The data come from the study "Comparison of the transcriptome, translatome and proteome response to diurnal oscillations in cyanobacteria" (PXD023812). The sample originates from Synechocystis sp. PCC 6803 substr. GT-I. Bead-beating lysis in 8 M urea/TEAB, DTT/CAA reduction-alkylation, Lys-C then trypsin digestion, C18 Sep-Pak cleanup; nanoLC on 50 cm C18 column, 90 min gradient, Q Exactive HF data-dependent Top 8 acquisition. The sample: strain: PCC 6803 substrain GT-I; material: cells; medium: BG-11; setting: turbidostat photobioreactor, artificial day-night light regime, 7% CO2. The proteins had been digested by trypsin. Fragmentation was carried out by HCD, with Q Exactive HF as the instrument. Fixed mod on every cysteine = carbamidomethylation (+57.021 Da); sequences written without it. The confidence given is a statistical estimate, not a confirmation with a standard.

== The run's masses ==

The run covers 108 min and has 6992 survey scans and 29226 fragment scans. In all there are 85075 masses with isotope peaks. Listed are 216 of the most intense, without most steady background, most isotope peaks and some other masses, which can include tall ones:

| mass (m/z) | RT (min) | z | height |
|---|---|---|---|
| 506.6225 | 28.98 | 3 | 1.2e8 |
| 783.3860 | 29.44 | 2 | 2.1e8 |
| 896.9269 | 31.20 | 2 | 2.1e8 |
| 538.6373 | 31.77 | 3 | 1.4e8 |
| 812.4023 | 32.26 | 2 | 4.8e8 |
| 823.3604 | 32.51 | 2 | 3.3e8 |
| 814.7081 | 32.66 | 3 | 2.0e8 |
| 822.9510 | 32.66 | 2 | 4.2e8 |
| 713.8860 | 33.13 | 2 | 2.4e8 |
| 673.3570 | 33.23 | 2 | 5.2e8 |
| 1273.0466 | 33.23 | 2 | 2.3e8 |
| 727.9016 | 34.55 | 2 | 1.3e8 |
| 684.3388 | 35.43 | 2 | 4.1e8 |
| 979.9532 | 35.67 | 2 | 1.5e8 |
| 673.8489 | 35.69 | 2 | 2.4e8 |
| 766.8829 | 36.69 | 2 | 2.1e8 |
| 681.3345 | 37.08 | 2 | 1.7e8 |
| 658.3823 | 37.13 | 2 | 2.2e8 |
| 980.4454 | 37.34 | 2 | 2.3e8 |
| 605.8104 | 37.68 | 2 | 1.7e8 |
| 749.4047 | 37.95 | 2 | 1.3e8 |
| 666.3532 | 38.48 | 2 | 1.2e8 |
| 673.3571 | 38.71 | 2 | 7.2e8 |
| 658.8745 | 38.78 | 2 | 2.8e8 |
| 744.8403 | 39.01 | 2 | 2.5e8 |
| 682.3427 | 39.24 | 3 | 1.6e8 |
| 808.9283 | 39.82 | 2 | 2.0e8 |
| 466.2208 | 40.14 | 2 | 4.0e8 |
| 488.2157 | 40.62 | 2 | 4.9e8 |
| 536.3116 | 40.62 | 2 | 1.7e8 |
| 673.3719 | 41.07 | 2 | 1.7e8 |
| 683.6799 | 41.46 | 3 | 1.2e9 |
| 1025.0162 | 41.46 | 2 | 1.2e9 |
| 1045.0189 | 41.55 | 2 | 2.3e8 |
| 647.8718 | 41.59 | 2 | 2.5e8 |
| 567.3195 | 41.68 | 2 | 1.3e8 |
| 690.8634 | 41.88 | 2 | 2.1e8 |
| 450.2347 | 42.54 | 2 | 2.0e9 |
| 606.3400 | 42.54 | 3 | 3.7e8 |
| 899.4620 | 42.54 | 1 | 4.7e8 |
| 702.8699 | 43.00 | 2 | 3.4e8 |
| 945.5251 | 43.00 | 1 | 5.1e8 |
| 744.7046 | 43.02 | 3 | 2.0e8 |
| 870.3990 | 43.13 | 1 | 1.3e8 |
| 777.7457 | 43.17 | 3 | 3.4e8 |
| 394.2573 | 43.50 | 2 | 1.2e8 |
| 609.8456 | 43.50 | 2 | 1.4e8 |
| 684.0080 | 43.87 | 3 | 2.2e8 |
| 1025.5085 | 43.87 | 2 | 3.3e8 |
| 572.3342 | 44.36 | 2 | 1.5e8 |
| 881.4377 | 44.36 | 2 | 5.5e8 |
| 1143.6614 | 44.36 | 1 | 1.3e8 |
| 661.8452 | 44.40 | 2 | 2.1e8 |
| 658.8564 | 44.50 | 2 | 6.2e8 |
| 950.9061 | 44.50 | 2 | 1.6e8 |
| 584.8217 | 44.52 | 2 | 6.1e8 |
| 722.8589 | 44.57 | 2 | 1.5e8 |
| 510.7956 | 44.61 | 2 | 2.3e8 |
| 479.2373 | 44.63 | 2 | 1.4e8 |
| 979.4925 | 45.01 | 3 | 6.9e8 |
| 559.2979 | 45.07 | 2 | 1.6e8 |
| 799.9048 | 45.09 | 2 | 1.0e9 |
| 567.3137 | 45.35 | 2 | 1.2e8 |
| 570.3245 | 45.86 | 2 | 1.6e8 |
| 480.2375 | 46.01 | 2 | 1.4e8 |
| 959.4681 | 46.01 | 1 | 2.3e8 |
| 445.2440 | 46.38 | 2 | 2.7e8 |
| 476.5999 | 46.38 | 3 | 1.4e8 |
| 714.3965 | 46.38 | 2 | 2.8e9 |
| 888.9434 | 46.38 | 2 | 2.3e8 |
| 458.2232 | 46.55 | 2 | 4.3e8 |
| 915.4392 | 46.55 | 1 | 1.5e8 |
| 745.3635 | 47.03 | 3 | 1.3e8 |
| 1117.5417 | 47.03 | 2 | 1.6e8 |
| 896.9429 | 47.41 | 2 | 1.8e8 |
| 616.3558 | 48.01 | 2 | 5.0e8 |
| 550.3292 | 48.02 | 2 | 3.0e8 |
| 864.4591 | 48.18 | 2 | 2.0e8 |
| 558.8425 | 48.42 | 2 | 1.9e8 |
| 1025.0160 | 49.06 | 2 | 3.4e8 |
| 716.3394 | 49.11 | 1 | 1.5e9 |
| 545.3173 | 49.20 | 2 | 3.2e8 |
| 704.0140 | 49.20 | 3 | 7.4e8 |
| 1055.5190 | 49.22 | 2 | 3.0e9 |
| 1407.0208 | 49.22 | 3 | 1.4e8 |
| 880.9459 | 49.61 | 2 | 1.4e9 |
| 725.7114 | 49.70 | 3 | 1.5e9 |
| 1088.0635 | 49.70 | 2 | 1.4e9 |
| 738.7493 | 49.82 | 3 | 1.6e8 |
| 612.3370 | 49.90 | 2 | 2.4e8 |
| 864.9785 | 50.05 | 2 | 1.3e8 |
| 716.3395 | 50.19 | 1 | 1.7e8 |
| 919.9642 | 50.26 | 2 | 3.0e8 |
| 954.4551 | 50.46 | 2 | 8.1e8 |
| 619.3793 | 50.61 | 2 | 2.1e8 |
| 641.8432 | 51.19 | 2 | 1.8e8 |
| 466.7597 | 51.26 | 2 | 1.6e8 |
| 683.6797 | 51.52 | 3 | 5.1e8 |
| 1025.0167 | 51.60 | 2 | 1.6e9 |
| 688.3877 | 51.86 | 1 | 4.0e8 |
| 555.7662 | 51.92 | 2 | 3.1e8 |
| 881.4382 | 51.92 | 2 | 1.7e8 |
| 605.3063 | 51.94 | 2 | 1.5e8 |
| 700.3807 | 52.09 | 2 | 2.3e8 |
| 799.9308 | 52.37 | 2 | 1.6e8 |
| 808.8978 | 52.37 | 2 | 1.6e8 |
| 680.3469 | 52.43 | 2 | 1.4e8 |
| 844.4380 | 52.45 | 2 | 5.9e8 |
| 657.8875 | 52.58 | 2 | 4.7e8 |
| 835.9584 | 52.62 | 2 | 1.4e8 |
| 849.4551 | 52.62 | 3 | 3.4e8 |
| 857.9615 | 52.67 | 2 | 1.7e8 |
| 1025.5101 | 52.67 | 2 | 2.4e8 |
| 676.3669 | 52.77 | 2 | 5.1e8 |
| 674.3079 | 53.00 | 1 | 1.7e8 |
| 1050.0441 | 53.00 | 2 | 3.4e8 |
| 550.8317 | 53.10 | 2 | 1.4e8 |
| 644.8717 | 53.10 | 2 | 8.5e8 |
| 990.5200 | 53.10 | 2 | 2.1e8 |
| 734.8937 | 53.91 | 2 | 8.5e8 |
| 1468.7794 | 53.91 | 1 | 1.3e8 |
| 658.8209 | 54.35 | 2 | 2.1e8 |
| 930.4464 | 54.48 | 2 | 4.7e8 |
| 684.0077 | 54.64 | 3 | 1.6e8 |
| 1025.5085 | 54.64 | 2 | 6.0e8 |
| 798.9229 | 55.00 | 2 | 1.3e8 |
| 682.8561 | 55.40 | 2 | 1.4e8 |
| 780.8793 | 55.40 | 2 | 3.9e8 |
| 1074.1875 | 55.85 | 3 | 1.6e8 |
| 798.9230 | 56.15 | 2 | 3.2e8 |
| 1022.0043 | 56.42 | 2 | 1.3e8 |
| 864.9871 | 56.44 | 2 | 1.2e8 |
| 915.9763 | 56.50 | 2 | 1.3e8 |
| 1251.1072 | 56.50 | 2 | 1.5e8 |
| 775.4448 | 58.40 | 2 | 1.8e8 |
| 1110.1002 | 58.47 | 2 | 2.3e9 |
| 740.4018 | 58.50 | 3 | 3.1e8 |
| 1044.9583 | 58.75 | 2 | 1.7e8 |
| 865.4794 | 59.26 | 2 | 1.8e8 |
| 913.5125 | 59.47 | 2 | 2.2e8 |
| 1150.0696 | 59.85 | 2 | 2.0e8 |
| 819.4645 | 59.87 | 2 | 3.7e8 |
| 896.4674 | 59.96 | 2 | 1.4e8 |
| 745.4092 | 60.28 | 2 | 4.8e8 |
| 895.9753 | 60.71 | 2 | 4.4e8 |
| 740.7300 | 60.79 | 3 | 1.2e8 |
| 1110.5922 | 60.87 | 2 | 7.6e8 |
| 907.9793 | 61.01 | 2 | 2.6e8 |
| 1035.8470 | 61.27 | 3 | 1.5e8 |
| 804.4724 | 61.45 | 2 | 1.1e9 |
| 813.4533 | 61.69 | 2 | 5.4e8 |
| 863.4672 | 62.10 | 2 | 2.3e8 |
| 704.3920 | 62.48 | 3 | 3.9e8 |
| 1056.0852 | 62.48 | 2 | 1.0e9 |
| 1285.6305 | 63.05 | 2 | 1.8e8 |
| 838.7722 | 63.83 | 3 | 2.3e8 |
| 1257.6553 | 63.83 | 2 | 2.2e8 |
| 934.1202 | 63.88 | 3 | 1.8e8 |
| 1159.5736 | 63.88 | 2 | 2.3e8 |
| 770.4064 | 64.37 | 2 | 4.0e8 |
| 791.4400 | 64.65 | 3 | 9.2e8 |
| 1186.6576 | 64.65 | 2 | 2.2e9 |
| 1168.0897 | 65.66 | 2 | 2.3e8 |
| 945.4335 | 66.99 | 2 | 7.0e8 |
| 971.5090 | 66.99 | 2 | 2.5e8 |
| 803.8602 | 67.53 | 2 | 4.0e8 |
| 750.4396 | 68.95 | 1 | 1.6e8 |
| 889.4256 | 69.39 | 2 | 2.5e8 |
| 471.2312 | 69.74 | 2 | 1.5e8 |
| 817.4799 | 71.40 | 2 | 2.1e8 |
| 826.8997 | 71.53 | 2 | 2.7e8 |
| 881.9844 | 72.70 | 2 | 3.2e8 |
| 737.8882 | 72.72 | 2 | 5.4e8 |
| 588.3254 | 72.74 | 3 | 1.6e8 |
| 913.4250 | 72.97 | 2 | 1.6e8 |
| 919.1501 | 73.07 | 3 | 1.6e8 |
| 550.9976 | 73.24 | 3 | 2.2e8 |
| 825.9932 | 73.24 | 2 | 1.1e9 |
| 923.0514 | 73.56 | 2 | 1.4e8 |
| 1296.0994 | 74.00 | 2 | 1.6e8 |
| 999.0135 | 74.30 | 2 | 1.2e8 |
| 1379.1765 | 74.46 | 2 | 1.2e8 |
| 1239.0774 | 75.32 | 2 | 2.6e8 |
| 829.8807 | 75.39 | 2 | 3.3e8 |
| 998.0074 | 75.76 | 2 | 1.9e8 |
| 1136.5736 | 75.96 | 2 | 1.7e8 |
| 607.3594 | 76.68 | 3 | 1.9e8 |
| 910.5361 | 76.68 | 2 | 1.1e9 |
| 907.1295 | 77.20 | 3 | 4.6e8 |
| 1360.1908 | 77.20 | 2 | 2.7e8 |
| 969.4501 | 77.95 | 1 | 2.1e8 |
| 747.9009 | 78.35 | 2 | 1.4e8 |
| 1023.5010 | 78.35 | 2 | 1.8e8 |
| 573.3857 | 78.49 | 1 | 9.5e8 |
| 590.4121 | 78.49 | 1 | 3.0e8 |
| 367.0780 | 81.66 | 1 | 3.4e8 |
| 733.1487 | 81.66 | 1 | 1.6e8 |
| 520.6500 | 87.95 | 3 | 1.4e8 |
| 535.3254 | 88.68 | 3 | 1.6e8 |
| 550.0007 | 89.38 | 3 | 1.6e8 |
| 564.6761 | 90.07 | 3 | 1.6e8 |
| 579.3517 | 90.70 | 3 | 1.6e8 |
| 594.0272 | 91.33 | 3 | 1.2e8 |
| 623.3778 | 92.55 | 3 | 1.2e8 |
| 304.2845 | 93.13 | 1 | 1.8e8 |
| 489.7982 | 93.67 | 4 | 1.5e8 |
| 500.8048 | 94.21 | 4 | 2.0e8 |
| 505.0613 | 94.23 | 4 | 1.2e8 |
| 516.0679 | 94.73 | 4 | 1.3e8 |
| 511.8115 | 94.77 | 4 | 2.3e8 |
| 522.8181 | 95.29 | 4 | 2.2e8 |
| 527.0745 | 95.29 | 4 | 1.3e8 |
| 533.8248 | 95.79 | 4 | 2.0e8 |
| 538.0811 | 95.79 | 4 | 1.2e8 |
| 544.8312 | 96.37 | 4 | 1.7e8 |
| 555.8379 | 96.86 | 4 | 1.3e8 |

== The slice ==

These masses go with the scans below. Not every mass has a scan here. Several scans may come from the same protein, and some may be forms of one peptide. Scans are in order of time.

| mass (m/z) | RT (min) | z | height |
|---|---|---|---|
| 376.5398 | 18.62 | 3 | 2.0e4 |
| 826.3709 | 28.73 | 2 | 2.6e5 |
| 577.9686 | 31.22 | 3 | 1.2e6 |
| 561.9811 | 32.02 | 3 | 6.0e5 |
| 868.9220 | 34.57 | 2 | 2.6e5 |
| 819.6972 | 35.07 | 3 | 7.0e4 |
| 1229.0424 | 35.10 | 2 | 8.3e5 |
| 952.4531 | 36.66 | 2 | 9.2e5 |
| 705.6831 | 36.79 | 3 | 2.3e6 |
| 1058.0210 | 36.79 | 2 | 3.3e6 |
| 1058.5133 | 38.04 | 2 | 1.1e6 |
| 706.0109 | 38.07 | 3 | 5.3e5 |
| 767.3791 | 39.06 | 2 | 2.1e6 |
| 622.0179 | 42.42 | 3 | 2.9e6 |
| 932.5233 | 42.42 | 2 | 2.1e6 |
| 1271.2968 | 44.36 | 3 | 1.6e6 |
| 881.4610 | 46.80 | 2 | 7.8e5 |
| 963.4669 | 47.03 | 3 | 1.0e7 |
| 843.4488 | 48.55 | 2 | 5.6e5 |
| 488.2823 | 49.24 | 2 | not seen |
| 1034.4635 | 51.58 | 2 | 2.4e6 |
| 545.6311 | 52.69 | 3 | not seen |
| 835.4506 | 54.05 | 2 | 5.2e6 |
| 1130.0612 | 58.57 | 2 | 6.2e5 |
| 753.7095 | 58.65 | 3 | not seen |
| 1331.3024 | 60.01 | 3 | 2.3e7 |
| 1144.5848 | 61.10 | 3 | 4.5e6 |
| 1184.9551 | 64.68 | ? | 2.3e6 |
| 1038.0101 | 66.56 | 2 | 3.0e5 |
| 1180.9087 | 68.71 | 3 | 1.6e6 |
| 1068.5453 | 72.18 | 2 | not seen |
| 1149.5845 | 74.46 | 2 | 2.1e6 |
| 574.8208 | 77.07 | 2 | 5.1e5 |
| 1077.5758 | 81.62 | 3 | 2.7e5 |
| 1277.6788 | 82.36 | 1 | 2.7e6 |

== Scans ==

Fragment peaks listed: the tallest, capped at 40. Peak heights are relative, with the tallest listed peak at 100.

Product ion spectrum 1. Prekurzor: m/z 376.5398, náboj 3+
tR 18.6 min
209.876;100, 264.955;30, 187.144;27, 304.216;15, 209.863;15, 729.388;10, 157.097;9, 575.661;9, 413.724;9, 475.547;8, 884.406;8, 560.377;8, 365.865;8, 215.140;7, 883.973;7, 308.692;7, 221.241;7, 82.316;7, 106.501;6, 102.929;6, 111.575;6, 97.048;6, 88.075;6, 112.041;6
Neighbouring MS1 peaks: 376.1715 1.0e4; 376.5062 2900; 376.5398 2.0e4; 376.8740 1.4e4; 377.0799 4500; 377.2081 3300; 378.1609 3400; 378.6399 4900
Peak labels:
a2: 187.144
b2: 215.140
y7++: 413.724
y6: 729.388
Putative peptide: TISPPEREAK (90%)

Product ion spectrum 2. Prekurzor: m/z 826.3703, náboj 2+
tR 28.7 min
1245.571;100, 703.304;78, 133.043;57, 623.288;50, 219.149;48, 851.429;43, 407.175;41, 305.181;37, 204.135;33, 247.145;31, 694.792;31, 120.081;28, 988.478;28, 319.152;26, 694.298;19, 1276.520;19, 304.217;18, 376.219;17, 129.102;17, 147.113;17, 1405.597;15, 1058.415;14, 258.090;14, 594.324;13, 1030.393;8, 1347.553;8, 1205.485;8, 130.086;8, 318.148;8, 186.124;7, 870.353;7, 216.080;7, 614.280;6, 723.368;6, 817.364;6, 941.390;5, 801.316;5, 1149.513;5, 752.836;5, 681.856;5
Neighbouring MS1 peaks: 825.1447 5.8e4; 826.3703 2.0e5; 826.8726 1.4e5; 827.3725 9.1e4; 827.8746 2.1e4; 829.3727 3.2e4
Peak labels: no ion series assigned
Putative peptide: no confident match

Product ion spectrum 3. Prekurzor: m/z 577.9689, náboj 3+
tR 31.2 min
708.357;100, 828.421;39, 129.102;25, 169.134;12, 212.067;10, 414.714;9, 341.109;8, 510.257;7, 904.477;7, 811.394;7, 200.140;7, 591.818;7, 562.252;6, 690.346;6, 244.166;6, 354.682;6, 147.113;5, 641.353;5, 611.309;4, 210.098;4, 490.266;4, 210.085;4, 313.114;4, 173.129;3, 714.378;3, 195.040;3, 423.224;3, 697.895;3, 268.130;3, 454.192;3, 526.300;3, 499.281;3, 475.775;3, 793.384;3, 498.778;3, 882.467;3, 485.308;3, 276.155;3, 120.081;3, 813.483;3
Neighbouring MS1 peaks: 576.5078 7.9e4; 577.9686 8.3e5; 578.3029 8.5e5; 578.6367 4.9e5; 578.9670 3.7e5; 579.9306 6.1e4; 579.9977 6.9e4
Peak labels:
immonium F: 120.081
y1-H2O: 129.102
y1: 147.113
b2: 200.140
y2: 276.155
y6++: 354.682
b8++: 414.714
y3: 423.224
b5: 485.308
y4: 510.257
int PTSFE: 562.252
y5: 611.309
y6-H2O: 690.346
y6: 708.357
b7: 714.378
b8-NH3: 811.394
b8: 828.421
y8: 904.477
Putative peptide: AKVSVDNNPVPTSFEK (99%)

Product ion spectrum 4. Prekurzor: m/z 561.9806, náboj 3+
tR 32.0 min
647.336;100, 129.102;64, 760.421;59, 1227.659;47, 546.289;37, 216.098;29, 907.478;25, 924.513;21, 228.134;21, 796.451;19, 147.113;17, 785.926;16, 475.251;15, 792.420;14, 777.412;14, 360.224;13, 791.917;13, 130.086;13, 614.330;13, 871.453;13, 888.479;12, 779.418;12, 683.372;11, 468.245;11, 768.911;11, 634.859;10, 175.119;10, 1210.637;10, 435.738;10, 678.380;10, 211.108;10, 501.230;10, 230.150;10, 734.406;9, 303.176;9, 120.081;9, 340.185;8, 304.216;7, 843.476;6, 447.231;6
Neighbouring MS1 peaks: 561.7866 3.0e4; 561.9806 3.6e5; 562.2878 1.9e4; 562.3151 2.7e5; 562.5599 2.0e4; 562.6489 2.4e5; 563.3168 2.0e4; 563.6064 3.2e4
Peak labels:
y1-H2O: 129.102
y1-NH3: 130.086
y1: 147.113
b2-NH3: 211.108
int NT: 216.098
b2: 228.134
int TK: 230.150
int PEL: 340.185
y3: 360.224
y8-H2O++: 435.738
int PELQ: 468.245
y4: 475.251
y5: 546.289
y11++: 614.330
y6: 647.336
y12++: 678.380
b6: 683.372
y7: 760.421
y14-NH3++: 777.412
y14++: 785.926
b7: 796.451
y8-NH3: 871.453
y8: 888.479
b8: 924.513
y11-NH3: 1210.637
y11: 1227.659
Putative peptide: INTKPELQITADNVK (99%)

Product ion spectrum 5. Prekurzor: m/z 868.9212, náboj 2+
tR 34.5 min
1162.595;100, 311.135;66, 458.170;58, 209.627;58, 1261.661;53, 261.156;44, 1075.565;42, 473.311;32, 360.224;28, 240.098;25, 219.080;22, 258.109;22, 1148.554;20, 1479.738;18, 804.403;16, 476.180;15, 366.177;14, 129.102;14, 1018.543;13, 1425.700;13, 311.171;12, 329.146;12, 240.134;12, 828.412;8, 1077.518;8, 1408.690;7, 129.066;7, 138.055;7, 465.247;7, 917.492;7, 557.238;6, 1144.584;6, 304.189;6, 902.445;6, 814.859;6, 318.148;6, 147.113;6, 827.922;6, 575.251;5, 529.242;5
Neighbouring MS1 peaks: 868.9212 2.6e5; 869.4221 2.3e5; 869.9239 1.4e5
Peak labels:
y1-H2O: 129.102
y1: 147.113
int AM[+15.9949]: 219.080
b2-H2O: 240.098
b2: 258.109
y2: 261.156
b3-H2O: 311.135
int AM[+15.9949]V: 318.148
b3: 329.146
y3: 360.224
b4-H2O: 458.170
y4: 473.311
b4: 476.180
b5-H2O: 557.238
b5: 575.251
y15++: 804.403
y8: 917.492
y9: 1018.543
y10: 1075.565
y11-H2O: 1144.584
y11: 1162.595
y12: 1261.661
y13: 1408.690
y14: 1479.738
Putative peptide: EQAM[+15.9949]VSGTEDSILVNK (99%)

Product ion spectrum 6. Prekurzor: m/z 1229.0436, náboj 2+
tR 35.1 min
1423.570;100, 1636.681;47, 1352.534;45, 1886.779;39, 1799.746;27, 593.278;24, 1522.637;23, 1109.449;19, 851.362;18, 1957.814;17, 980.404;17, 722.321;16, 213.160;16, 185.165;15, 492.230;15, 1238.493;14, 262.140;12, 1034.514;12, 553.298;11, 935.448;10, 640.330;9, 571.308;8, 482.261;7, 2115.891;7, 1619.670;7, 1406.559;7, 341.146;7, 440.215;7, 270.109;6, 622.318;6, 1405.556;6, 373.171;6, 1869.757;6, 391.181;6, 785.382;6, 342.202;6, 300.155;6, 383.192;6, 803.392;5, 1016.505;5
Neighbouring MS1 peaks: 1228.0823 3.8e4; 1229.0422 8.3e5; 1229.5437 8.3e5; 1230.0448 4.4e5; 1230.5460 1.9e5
Peak labels:
a2: 185.165
b2: 213.160
y2: 262.140
int LEG: 300.155
b3: 342.202
y3-H2O: 373.171
y3: 391.181
b5-H2O: 482.261
y4: 492.230
b6-H2O: 553.298
b6: 571.308
y5: 593.278
b7-H2O: 640.330
y6: 722.321
b8-H2O: 803.392
y7: 851.362
b9: 935.448
y8: 980.404
b10-H2O: 1016.505
b10: 1034.514
y9: 1109.449
y10: 1238.493
y11: 1352.534
y12-H2O: 1405.556
y12-H2O M+1: 1406.559
y12: 1423.570
y13: 1522.637
y14-NH3: 1619.670
y14: 1636.681
y15: 1799.746
y16-NH3: 1869.757
y16: 1886.779
y17: 1957.814
y19: 2115.891
Putative peptide: VLEGTASYNVANEEEEETTEDK (99%)

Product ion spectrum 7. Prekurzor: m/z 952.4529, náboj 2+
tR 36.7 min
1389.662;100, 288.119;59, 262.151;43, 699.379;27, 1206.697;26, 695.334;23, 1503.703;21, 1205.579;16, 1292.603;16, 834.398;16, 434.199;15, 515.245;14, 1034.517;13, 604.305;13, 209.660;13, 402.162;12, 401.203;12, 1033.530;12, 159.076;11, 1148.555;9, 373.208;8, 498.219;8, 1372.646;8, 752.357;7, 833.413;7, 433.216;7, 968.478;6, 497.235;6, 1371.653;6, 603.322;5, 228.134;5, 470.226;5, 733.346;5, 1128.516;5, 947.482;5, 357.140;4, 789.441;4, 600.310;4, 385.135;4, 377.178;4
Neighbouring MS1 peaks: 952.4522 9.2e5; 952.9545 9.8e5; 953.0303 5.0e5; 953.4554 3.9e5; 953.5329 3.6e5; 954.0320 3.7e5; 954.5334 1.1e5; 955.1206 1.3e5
Peak labels:
b2: 159.076
int IN: 228.134
y2: 262.151
b3: 288.119
a4: 373.208
y3: 377.178
b4: 401.203
y4: 434.199
b5-H2O: 497.235
b5-NH3: 498.219
b5: 515.245
y6: 604.305
y14++: 695.334
y7: 733.346
y15++: 752.357
y8: 834.398
y9: 947.482
y10: 1034.517
y11: 1148.555
y12: 1205.579
y13: 1292.603
y14-H2O: 1371.653
y14-NH3: 1372.646
y14: 1389.662
y15: 1503.703
Putative peptide: TGEINPSGNSITEGIGN[+0.9840]SR (99%)

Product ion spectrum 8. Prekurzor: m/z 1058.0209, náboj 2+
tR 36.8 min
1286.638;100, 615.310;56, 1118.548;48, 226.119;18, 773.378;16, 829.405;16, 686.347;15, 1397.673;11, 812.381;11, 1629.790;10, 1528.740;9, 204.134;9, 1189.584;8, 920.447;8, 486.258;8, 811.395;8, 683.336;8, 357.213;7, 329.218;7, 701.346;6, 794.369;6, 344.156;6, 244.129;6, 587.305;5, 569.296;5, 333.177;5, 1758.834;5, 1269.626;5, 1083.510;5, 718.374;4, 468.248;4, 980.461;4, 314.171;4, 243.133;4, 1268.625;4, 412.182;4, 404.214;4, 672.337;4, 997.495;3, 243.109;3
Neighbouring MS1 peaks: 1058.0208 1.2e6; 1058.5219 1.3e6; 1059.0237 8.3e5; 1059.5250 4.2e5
Peak labels:
y2: 204.134
b3-H2O: 226.119
int NQ: 243.109
int LE: 243.133
b3: 244.129
int ALE: 314.171
a4: 329.218
y3: 333.177
int TNQ: 344.156
b4: 357.213
y4: 404.214
int PNAE: 412.182
b5-H2O: 468.248
b5: 486.258
b6-H2O: 569.296
b6: 587.305
y6: 615.310
b7-H2O: 683.336
y7: 686.347
b7: 701.346
y8: 773.378
b8-H2O: 811.395
b8-NH3: 812.381
b8: 829.405
y9: 920.447
b10-NH3: 980.461
b10: 997.495
y11: 1118.548
y12: 1189.584
y13-H2O: 1268.625
y13-H2O M+1: 1269.626
y13: 1286.638
y14-NH3: 1397.673
y15: 1528.740
y16: 1629.790
y17: 1758.834
Putative peptide: ATALETNQPAPTFSAPNAEGK (99%)

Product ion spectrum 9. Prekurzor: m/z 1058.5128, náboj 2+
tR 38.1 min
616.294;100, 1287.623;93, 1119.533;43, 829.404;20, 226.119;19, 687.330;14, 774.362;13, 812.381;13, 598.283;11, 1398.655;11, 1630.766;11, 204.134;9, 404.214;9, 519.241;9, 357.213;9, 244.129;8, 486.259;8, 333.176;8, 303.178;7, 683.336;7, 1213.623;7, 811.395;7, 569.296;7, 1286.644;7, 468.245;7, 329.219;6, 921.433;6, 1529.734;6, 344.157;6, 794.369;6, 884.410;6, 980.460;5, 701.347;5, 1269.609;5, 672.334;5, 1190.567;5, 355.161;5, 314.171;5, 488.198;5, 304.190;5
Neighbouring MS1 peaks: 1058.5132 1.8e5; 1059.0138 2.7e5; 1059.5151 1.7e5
Against scan 8, the neutral mass is about 0.98 Da heavier. Shared peaks include that scan's b3, b4, b5, b7, b8, y2, y3 and y4. Shifted by that mass: scan 8's y6 to 616.294, y7 to 687.330, y8 to 774.362, y9 to 921.433, y11 to 1119.533.
Peak labels:
y2: 204.134
b3-H2O: 226.119
b3: 244.129
int ALE: 314.171
a4: 329.219
y3: 333.176
int TNQ: 344.157
int APN[+0.9840]A: 355.161
b4: 357.213
y4: 404.214
b5-H2O: 468.245
b5: 486.259
y5: 519.241
b6-H2O: 569.296
y6-H2O: 598.283
y6: 616.294
b7-H2O: 683.336
y7: 687.330
b7: 701.347
y8: 774.362
b8-H2O: 811.395
b8-NH3: 812.381
b8: 829.404
y9: 921.433
b10-NH3: 980.460
y11: 1119.533
y12: 1190.567
y13-H2O: 1269.609
y13: 1287.623
y14-NH3: 1398.655
y15: 1529.734
y16: 1630.766
Putative peptide: ATALETNQPAPTFSAPN[+0.9840]AEGK (99%)

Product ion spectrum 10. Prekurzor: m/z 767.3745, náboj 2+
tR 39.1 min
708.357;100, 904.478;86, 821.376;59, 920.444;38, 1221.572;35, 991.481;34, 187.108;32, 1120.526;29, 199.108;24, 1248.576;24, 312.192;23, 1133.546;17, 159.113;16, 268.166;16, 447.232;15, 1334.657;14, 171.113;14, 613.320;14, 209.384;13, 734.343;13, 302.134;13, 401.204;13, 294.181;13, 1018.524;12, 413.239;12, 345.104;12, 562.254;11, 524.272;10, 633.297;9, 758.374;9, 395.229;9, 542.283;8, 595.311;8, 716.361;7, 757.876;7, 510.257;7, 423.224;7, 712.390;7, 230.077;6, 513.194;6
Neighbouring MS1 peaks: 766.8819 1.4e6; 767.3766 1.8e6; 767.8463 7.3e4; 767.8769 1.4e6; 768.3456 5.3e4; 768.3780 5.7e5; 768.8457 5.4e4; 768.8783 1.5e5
Relative to scan 3, the neutral mass is about 198.15 Da lighter. Recurring here: that scan's y3, y4, y6 and y8.
Peak labels:
a2: 159.113
int PT-CO: 171.113
b2: 187.108
int PT: 199.108
int N[+0.9840]N: 230.077
b3-H2O: 268.166
int PVP: 294.181
int SVD: 302.134
int DN[+0.9840]N: 345.104
int PVPT: 395.229
b4: 401.204
y3: 423.224
y4: 510.257
int PTSFE: 562.254
y6: 708.357
precursor-H2O++: 758.374
y8: 904.478
y9: 1018.524
y10: 1133.546
y11: 1248.576
Putative peptide: VSVDN[+0.9840]NPVPTSFEK (95%)

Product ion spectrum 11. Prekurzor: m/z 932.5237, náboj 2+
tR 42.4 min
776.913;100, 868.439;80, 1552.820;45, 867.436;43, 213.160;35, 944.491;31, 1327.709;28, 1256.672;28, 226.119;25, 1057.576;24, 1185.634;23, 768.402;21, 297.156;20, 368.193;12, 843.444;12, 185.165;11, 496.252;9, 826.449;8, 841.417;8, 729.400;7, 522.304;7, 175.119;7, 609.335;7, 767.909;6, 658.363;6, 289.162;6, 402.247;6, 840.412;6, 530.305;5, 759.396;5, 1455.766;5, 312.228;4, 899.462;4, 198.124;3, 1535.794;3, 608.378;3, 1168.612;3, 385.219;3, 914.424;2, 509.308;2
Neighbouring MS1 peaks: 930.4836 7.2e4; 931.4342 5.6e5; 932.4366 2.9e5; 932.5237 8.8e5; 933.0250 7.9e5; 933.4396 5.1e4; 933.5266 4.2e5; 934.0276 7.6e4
Peak labels:
y1: 175.119
a2: 185.165
int PQ-CO: 198.124
b2: 213.160
int PQ: 226.119
y2: 289.162
int PQA: 297.156
b3: 312.228
int PQAA: 368.193
y3-NH3: 385.219
y3: 402.247
int PQAAQ: 496.252
y4: 530.305
b6: 608.378
int PQAAQL: 609.335
y5: 658.363
y6: 729.400
y14-H2O++: 767.909
y14-NH3++: 768.402
y14++: 776.913
y15++: 826.449
y7: 843.444
y8: 944.491
y9: 1057.576
y10-NH3: 1168.612
y10: 1185.634
y11: 1256.672
y12: 1327.709
y13: 1455.766
y14-NH3: 1535.794
y14: 1552.820
Putative peptide: VLVPQAAQLTNAQQLNR (99%)

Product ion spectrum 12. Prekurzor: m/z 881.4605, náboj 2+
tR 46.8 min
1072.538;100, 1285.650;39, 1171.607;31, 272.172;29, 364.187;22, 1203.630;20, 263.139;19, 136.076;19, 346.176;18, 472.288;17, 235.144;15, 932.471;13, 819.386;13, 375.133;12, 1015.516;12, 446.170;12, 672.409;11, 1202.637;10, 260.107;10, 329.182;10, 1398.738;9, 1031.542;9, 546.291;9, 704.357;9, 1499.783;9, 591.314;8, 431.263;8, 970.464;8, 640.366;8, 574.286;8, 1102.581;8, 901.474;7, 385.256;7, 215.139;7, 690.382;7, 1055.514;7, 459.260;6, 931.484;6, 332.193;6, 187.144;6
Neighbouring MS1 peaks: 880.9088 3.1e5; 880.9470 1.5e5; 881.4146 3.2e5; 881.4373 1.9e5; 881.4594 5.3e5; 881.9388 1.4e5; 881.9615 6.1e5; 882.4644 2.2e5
Peak labels:
immonium Y: 136.076
int TL-CO: 187.144
int TL: 215.139
a2: 235.144
b2: 263.139
y2: 272.172
int TLN: 329.182
b3-H2O: 346.176
b3: 364.187
y3: 385.256
b4-H2O: 459.260
y4: 472.288
b5-NH3: 574.286
b5: 591.314
y6: 672.409
b6: 690.382
y8: 901.474
y9: 1015.516
y10-NH3: 1055.514
y10: 1072.538
y11: 1171.607
y12: 1285.650
y13: 1398.738
y14: 1499.783
Putative peptide: VYTLNVGNNDSISLPR (99%)

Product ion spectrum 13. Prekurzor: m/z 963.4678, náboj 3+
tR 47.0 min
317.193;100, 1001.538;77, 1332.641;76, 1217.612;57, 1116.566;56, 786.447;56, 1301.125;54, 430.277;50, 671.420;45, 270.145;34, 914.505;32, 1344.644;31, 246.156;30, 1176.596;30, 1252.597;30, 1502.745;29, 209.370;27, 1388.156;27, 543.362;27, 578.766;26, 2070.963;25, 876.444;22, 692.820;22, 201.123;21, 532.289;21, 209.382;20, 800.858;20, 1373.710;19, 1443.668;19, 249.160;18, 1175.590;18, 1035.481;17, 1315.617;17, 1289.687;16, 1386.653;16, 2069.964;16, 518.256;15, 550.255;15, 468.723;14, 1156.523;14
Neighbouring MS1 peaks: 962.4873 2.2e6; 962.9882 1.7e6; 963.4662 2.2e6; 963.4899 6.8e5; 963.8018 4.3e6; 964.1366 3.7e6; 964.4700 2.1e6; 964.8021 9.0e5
Peak labels:
b2: 201.123
y2: 246.156
b3-H2O: 270.145
y3: 317.193
y4: 430.277
int PPVTH: 532.289
y5: 543.362
y6: 671.420
y7: 786.447
y8: 914.505
y9: 1001.538
y18++: 1035.481
y10: 1116.566
y11: 1217.612
y22++: 1252.597
y23++: 1301.125
y12-NH3: 1315.617
y12: 1332.641
y24++: 1344.644
b12: 1386.653
y25++: 1388.156
b13: 1443.668
y14: 1502.745
y18: 2069.964
y18 M+1: 2070.963
Putative peptide: ISSPPVTHPCFYGIDTDSQDQLIAAR (99%)

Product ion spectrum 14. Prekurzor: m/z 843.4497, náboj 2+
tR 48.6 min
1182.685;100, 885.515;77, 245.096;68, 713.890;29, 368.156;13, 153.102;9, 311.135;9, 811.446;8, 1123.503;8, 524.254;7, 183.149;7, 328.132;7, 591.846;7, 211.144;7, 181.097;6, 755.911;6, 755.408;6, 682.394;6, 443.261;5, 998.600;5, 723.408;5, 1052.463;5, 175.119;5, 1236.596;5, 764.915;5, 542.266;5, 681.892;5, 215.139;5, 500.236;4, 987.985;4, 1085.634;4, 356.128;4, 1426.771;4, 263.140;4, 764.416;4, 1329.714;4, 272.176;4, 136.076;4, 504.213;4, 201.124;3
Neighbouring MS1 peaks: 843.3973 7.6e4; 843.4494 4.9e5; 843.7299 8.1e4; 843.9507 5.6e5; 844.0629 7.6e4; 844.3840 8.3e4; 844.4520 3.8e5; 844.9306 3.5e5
Peak labels:
y1: 175.119
int IP-CO: 183.149
int SI: 201.124
int IP: 211.144
int PM[+15.9949]: 245.096
y9++: 443.261
b5: 504.213
int PM[+15.9949]PSI: 542.266
y12++: 591.846
y14-CH4SO++: 681.892
y14-CH4SO++ M+1: 682.394
y14++: 713.890
y15-H2O++: 755.408
y15-H2O++ M+1: 755.911
y15++: 764.416
y15++ M+1: 764.915
precursor-CH4SO++: 811.446
y9: 885.515
y10: 998.600
y11: 1085.634
y12: 1182.685
y13: 1329.714
y14: 1426.771
Putative peptide: ASTPM[+15.9949]PSIPLSALASAR (99%)

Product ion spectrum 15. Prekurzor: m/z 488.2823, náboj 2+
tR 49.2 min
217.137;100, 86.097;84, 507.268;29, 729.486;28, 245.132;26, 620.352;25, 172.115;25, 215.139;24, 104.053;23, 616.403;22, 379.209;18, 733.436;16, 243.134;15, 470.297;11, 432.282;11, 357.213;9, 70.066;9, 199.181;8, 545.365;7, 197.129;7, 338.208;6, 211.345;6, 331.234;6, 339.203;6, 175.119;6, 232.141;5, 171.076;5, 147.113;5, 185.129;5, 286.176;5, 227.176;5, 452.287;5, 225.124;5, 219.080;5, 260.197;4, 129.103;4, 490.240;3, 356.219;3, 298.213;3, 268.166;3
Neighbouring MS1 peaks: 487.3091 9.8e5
Peak labels:
immonium L/I: 86.097
y1: 175.119
int LL-CO: 199.181
a2: 215.139
b2-H2O: 225.124
int LL: 227.176
y2: 232.141
b2: 243.134
b3-H2O: 338.208
b3: 356.219
y3: 379.209
y4-NH3: 490.240
y4: 507.268
y5: 620.352
y6: 733.436
Putative peptide: ELLLQFGR (90%)

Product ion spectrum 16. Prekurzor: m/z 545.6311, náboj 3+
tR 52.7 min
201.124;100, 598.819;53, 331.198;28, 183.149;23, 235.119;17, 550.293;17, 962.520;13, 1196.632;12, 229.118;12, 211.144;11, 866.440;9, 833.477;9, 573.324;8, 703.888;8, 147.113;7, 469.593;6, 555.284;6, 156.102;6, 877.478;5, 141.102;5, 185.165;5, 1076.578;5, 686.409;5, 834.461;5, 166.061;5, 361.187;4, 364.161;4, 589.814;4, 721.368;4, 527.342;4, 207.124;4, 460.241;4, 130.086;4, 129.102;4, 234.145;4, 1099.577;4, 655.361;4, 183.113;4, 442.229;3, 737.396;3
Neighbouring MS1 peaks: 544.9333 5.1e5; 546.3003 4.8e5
Peak labels:
y1-H2O: 129.102
y1-NH3: 130.086
y1: 147.113
int IP-CO: 183.149
a2: 201.124
int PH-CO: 207.124
int IP: 211.144
b2: 229.118
y2: 234.145
int PH: 235.119
y3: 331.198
int PHE: 364.161
y4-H2O: 442.229
y4: 460.241
y12+++: 469.593
y9++: 550.293
y5: 573.324
y10-H2O++: 589.814
y10++: 598.819
y11++: 655.361
y6: 686.409
y12++: 703.888
int PLPHEF: 721.368
int PHEFIL: 737.396
y7: 833.477
y8: 962.520
y9: 1099.577
y10: 1196.632
Putative peptide: DIPLPHEFILEPSK (99%)

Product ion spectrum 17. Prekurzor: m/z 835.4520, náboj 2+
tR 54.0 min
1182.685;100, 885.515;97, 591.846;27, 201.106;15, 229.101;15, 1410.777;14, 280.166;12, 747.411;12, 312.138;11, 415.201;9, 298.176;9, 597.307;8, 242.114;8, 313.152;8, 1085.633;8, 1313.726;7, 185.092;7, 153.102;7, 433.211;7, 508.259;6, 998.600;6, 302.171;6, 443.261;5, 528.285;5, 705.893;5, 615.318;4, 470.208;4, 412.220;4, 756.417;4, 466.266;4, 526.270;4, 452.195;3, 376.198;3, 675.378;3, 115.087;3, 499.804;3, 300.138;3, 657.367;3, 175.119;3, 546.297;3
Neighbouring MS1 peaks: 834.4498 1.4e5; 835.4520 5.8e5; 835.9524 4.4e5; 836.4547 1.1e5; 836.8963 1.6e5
Compared with scan 14, this peptide measures about 16.00 Da lighter. Shared peaks include scan 14's y1, y9, y9++, y10, y11, y12 and y12++. Moved by the same mass, divided by the ion's charge: scan 14's y13 to 1313.726, y14 to 1410.777, y14++ to 705.893, y15++ to 756.417.
Peak labels:
y1: 175.119
int PS: 185.092
int PM-CO: 201.106
int PM: 229.101
b3-H2O: 242.114
int PSI-H2O: 280.166
int PSI: 298.176
y9++: 443.261
b5-H2O: 470.208
y10++: 499.804
int PMPSI: 526.270
y12++: 591.846
y13++: 657.367
y7: 675.378
y14++: 705.893
y15-H2O++: 747.411
y15++: 756.417
y9: 885.515
y10: 998.600
y11: 1085.633
y12: 1182.685
y13: 1313.726
y14: 1410.777
Putative peptide: ASTPMPSIPLSALASAR (99%)

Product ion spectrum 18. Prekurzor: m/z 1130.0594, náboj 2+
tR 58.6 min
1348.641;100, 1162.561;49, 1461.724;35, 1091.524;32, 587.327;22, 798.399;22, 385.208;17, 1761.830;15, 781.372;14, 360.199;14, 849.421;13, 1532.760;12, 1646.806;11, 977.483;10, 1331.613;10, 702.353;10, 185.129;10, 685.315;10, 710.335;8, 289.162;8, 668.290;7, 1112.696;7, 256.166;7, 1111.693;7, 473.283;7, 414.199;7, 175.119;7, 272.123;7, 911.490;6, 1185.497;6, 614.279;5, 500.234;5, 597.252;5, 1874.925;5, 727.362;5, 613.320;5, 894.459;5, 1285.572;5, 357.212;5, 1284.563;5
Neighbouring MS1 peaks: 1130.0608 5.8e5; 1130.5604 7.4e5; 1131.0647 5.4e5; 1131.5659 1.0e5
Peak labels:
y1: 175.119
b2: 185.129
b3: 256.166
int AAE: 272.123
y2: 289.162
a4: 357.212
y3: 360.199
b4: 385.208
int LDNA: 414.199
y4: 473.283
y5: 587.327
b6: 613.320
y6: 702.353
b7-NH3: 710.335
b7: 727.362
b8-NH3: 781.372
b8: 798.399
y7: 849.421
b9-NH3: 894.459
b9: 911.490
y8: 977.483
y9: 1091.524
y10: 1162.561
y11-NH3: 1331.613
y11: 1348.641
y12: 1461.724
y13: 1532.760
y14: 1646.806
y15: 1761.830
y16: 1874.925
Putative peptide: IAAELDNAIWANQFDNLANR (99%)

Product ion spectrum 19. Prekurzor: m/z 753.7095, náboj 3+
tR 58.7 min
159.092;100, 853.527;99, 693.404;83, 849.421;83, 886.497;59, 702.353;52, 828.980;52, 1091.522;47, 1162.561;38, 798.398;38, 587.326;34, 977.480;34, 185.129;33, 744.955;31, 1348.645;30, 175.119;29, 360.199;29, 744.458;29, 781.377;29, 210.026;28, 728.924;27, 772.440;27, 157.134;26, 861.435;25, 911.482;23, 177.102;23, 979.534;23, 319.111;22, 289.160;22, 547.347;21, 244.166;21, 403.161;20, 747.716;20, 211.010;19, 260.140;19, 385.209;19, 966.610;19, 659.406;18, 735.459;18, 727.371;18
The same neutral mass as scan 18, in a different charge state and at about the same time. Recurring here: scan 18's y3, y5, y6, y7, y8, y9, y10 and y11.
Peak labels:
a2: 157.134
immonium W: 159.092
y1: 175.119
b2: 185.129
y2: 289.160
y3: 360.199
b4: 385.209
y5: 587.326
y6: 702.353
b8-NH3: 781.377
b8: 798.398
y7: 849.421
b9: 911.482
y8: 977.480
y9: 1091.522
y10: 1162.561
y11: 1348.645
Putative peptide: IAAELDNAIWANQFDNLANR (99%)

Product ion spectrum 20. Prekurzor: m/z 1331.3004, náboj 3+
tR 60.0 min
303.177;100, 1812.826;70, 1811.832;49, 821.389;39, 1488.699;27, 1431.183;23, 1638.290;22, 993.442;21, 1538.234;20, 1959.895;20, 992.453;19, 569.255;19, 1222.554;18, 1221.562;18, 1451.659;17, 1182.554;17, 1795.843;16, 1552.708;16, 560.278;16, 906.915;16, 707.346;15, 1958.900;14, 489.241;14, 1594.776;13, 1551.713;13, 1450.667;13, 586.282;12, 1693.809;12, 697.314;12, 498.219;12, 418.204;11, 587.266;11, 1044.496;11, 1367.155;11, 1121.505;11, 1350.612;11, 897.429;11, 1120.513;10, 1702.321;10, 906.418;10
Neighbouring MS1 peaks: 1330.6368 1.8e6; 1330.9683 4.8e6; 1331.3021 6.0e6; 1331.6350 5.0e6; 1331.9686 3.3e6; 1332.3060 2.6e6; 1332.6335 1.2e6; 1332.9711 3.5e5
Peak labels:
b6-H2O: 569.255
b6: 587.266
y25-H2O++: 1551.713
y27-H2O++: 1693.809
y29++: 1795.843
Putative peptide: LAESADRKLCVFEM[+15.9949]IYFSRPDSVVN[+0.9840]DESLYTYR as its M+1 isotope (45%); or LAESADRKLCVFEM[+15.9949]IYFSRPDSVVNDESLYTYR as its M+2 isotope (5%)
Either deamidation, or the instrument picked a heavier isotope.

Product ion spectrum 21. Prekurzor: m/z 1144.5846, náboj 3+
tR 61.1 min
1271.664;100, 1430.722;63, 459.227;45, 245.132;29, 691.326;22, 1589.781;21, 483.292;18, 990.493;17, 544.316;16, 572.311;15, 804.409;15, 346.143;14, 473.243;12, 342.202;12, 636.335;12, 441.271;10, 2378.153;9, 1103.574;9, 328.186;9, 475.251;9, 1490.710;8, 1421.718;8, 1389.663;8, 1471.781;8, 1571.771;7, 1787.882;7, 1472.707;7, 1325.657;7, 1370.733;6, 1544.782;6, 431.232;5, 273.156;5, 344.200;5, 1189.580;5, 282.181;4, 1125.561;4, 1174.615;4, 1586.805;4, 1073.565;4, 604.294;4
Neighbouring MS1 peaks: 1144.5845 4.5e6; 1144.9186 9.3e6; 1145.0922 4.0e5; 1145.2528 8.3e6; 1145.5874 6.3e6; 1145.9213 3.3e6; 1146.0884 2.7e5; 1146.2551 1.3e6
Peak labels:
b2: 245.132
int SGK: 273.156
int PAL: 282.181
int VDI: 328.186
b3: 344.200
int MVD: 346.143
a4: 431.232
b4: 459.227
y5: 475.251
int PISGK: 483.292
a5: 544.316
b5: 572.311
y6: 604.294
y12++: 636.335
y7: 691.326
y8: 804.409
y9: 990.493
y10: 1103.574
y11: 1174.615
y24++: 1189.580
y12: 1271.664
y27++: 1325.657
y13: 1370.733
y29-H2O++: 1421.718
y29++: 1430.722
y14: 1471.781
y31++: 1544.782
y15: 1586.805
y18: 1787.882
y24: 2378.153
Putative peptide: LMVDIPISGKPGTSTFGGSDTVPALWISEGGVDK (99%)

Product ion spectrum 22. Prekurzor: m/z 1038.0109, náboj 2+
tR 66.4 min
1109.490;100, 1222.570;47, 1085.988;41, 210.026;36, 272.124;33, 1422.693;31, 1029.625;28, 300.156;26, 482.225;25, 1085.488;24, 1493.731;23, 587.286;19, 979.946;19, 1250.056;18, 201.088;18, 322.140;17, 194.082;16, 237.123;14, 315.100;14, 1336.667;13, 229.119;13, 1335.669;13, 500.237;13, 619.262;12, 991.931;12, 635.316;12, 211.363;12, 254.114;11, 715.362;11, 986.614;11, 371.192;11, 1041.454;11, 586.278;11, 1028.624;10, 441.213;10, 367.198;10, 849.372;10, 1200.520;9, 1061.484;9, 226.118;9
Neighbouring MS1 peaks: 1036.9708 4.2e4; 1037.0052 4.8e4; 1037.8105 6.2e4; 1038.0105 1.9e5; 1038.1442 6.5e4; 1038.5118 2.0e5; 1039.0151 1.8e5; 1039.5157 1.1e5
Peak labels:
a2: 237.123
b3: 322.140
b6-H2O: 635.316
y7: 849.372
y9: 1109.490
y10: 1222.570
y11: 1335.669
y11 M+1: 1336.667
y12: 1422.693
y13: 1493.731
Putative peptide: TYGFLASILPYSNADWEK (90%)

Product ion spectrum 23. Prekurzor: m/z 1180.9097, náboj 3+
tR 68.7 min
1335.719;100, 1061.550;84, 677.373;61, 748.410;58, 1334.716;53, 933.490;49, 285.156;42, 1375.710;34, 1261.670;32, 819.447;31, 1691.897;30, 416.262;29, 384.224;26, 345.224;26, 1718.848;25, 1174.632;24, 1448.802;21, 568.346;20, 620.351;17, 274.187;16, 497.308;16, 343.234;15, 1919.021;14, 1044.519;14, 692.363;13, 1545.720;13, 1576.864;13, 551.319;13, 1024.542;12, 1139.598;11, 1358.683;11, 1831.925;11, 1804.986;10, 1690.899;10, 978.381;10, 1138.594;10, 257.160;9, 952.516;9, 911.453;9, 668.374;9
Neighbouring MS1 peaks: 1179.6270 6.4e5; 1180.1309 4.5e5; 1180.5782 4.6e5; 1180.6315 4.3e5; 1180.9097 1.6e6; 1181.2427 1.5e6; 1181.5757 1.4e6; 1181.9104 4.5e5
Peak labels:
a3: 257.160
y2: 274.187
b3: 285.156
y3: 345.224
b4: 384.224
y4: 416.262
b5: 497.308
b6-NH3: 551.319
b6: 568.346
y6: 620.351
y7: 677.373
y8: 748.410
y9: 819.447
y10: 933.490
y11-NH3: 1044.519
y11: 1061.550
y12: 1174.632
y13: 1261.670
y14-NH3: 1358.683
y14: 1375.710
b16: 1545.720
y17: 1718.848
y18: 1831.925
Putative peptide: GNIVLAGCGSTDLTDAYIDDLNSIQNAAGGFAAVR as its M+1 isotope (99%)

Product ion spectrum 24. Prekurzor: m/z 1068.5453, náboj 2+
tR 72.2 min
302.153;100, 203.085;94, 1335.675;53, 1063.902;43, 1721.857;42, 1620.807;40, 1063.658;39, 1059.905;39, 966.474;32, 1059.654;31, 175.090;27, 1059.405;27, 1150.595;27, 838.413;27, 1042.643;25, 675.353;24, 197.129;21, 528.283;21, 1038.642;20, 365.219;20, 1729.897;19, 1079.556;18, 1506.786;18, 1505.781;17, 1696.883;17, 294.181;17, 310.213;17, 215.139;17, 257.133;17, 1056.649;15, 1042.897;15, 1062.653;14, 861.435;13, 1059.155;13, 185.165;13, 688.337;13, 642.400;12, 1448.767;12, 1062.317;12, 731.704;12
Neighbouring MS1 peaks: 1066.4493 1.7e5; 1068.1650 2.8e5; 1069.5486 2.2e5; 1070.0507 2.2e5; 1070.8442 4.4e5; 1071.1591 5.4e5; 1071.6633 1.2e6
Peak labels:
a2: 175.090
int IT-H2O: 197.129
b2: 203.085
int IT: 215.139
y2: 294.181
b3: 302.153
y3: 365.219
y4: 528.283
y5: 675.353
b7: 688.337
y6: 838.413
y15++: 861.435
y7: 966.474
y8: 1079.556
y9: 1150.595
y11: 1335.675
y12: 1448.767
y13: 1505.781
y13 M+1: 1506.786
y14: 1620.807
y15: 1721.857
Putative peptide: AMVITN[+0.9840]GIGQAIQYFYAFK (99%)

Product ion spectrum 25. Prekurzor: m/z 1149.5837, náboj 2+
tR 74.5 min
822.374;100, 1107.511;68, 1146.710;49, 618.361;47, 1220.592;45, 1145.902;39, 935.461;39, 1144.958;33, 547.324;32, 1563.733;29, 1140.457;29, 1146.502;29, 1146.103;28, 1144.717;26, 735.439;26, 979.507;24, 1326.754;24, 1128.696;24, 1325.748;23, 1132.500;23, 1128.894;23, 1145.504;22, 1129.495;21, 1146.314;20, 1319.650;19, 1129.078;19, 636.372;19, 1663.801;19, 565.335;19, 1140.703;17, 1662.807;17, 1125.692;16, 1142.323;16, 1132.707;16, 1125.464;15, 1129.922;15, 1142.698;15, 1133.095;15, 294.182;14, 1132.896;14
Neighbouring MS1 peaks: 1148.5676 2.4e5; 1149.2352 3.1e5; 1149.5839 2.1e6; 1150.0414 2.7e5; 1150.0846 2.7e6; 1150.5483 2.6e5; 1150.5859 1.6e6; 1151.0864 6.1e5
Peak labels:
b6-H2O: 547.324
b6: 565.335
b7-H2O: 618.361
b7: 636.372
b8: 735.439
y8: 822.374
y9: 935.461
b10: 979.507
y11: 1107.511
y12: 1220.592
y13: 1319.650
y15: 1563.733
y16: 1662.807
y16 M+1: 1663.801
Putative peptide: [+26.0157]-VGAPLTAVDEVLGDLPGGYGESR (35%)

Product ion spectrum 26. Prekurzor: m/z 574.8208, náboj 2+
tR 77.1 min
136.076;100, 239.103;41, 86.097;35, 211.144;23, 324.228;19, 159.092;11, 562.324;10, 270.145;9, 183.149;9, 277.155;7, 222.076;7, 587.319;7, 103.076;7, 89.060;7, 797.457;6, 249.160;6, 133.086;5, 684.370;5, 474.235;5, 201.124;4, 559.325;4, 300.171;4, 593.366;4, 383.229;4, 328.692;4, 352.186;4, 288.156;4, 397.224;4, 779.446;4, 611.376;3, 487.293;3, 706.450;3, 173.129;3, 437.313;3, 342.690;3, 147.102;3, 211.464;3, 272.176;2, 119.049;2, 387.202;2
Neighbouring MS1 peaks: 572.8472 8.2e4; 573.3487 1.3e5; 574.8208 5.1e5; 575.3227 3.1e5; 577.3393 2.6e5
Peak labels:
immonium L/I: 86.097
immonium Y: 136.076
immonium W: 159.092
a2: 173.129
int PL-CO: 183.149
b2: 201.124
int PL: 211.144
y2: 239.103
int LY-CO: 249.160
b3-H2O: 270.145
int LW-CO: 272.176
int LY: 277.155
b3: 288.156
int LW: 300.171
int PLL: 324.228
y3: 352.186
b4-H2O: 383.229
int SLW: 387.202
int LWP: 397.224
int SSLW: 474.235
int PLLY: 487.293
a5: 559.325
y5: 562.324
b5: 587.319
b6: 684.370
b7-H2O: 779.446
b7: 797.457
Putative peptide: LSSLWPLLYG (99%)

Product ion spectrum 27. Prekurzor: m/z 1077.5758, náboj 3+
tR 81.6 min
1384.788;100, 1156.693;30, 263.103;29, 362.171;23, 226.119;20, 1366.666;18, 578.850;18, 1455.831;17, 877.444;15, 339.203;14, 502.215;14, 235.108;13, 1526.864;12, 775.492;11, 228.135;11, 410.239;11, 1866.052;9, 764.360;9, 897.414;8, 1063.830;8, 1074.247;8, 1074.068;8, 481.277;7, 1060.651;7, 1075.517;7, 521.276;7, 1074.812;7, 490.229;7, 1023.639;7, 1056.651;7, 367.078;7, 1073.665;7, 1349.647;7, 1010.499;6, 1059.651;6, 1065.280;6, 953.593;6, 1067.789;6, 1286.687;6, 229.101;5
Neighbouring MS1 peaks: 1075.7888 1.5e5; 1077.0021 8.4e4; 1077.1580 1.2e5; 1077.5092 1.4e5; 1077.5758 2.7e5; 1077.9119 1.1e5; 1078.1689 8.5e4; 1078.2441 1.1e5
Peak labels:
int QP: 226.119
int VQ: 228.135
int PM: 229.101
a2: 235.108
b2: 263.103
int LPQ: 339.203
b3: 362.171
int PQLA: 410.239
int PQLAA: 481.277
b4: 490.229
int PFYI: 521.276
y11++: 578.850
int PFYIEN: 764.360
y7: 775.492
b7: 897.414
b8: 1010.499
y10: 1059.651
y10 M+1: 1060.651
y11: 1156.693
b11-NH3: 1349.647
b11: 1366.666
y13: 1384.788
y14: 1455.831
y15: 1526.864
Putative peptide: DFVQPFYIENLPQLAAPMPNAVTVLTTLK (90%)

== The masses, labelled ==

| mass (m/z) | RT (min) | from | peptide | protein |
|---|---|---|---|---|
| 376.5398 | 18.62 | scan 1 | TISPPEREAK | psaA |
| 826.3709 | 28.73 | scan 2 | not assigned | - |
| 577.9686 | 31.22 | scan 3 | AKVSVDNNPVPTSFEK | psaA |
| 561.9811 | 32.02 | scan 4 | INTKPELQITADNVK | slr0076 |
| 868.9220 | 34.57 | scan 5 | EQAM[+15.9949]VSGTEDSILVNK | slr0076 |
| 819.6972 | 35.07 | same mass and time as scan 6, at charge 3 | VLEGTASYNVANEEEEETTEDK | Type I site-specific deoxyribonuclease chain R (Q6ZE43) |
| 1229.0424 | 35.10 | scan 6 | VLEGTASYNVANEEEEETTEDK | Type I site-specific deoxyribonuclease chain R (Q6ZE43) |
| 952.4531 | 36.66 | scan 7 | TGEINPSGNSITEGIGN[+0.9840]SR | cysM |
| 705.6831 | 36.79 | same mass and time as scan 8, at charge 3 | ATALETNQPAPTFSAPNAEGK | bcp |
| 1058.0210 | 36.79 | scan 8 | ATALETNQPAPTFSAPNAEGK | bcp |
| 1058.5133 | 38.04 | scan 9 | ATALETNQPAPTFSAPN[+0.9840]AEGK | bcp |
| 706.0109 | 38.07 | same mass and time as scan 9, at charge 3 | ATALETNQPAPTFSAPN[+0.9840]AEGK | bcp |
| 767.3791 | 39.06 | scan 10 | VSVDN[+0.9840]NPVPTSFEK | psaA |
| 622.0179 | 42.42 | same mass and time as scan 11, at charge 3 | VLVPQAAQLTNAQQLNR | slr0076 |
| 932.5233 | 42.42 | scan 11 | VLVPQAAQLTNAQQLNR | slr0076 |
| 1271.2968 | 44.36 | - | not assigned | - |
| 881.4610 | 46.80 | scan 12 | VYTLNVGNNDSISLPR | Slr0442 protein (P74375) |
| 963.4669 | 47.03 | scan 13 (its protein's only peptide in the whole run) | ISSPPVTHPCFYGIDTDSQDQLIAAR | purF (rests on one peptide) |
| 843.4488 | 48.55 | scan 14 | ASTPM[+15.9949]PSIPLSALASAR | Slr0442 protein (P74375) |
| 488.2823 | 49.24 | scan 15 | ELLLQFGR | Type I site-specific deoxyribonuclease chain R (Q6ZE43) |
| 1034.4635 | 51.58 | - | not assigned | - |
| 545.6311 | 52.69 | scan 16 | DIPLPHEFILEPSK | psaA |
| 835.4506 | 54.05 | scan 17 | ASTPMPSIPLSALASAR | Slr0442 protein (P74375) |
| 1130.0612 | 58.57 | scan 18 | IAAELDNAIWANQFDNLANR | cysM |
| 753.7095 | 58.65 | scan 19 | IAAELDNAIWANQFDNLANR | cysM |
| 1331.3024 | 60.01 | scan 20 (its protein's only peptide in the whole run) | LAESADRKLCVFEM[+15.9949]IYFSRPDSVVN[+0.9840]DESLYTYR as its M+1 isotope (only a guess) | purF, if the peptide is right (rests on one peptide) |
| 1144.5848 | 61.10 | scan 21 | LMVDIPISGKPGTSTFGGSDTVPALWISEGGVDK | Slr0442 protein (P74375) |
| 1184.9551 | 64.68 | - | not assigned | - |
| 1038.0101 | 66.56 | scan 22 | TYGFLASILPYSNADWEK | Type I site-specific deoxyribonuclease chain R (Q6ZE43) |
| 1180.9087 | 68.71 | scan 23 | GNIVLAGCGSTDLTDAYIDDLNSIQNAAGGFAAVR as its M+1 isotope | Slr0442 protein (P74375) |
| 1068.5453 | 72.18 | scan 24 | AMVITN[+0.9840]GIGQAIQYFYAFK | Type I site-specific deoxyribonuclease chain R (Q6ZE43) |
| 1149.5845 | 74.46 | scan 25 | [+26.0157]-VGAPLTAVDEVLGDLPGGYGESR (only a guess) | Sll0185 protein (Q55770), if the peptide is right |
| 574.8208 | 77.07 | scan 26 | LSSLWPLLYG | ndhK1 |
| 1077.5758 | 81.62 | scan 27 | DFVQPFYIENLPQLAAPMPNAVTVLTTLK | Slr0458 protein (P74697) |
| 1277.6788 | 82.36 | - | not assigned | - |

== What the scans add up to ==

- Scans 1, 3, 10 and 16: 4 peptides of Photosystem I P700 chlorophyll a apoprotein A1 (psaA, P29254). These scans cover residues 2-27 and 235-248 of its 751 residues.
- Scans 4, 5 and 11: 3 peptides of Iron-sulfur cluster assembly SufBD family protein slr0076 (slr0076, Q55792). These scans cover residues 28-43, 351-367 and 377-391 of its 453 residues.
- Scans 6, 15, 22 and 24: 4 peptides of Type I site-specific deoxyribonuclease chain R (sll8049, Q6ZE43). These scans cover residues 179-186, 425-446, 580-598 and 797-814 of its 989 residues.
- Scans 7, 18 and 19: 2 peptides of cysteine synthase (cysM, P72662). These scans cover residues 134-153 and 217-235 of its 325 residues.
- Scans 12, 14, 17, 21 and 23: 4 peptides of Slr0442 protein (slr0442, P74375). These scans cover residues 209-242, 265-316 and 321-336 of its 611 residues.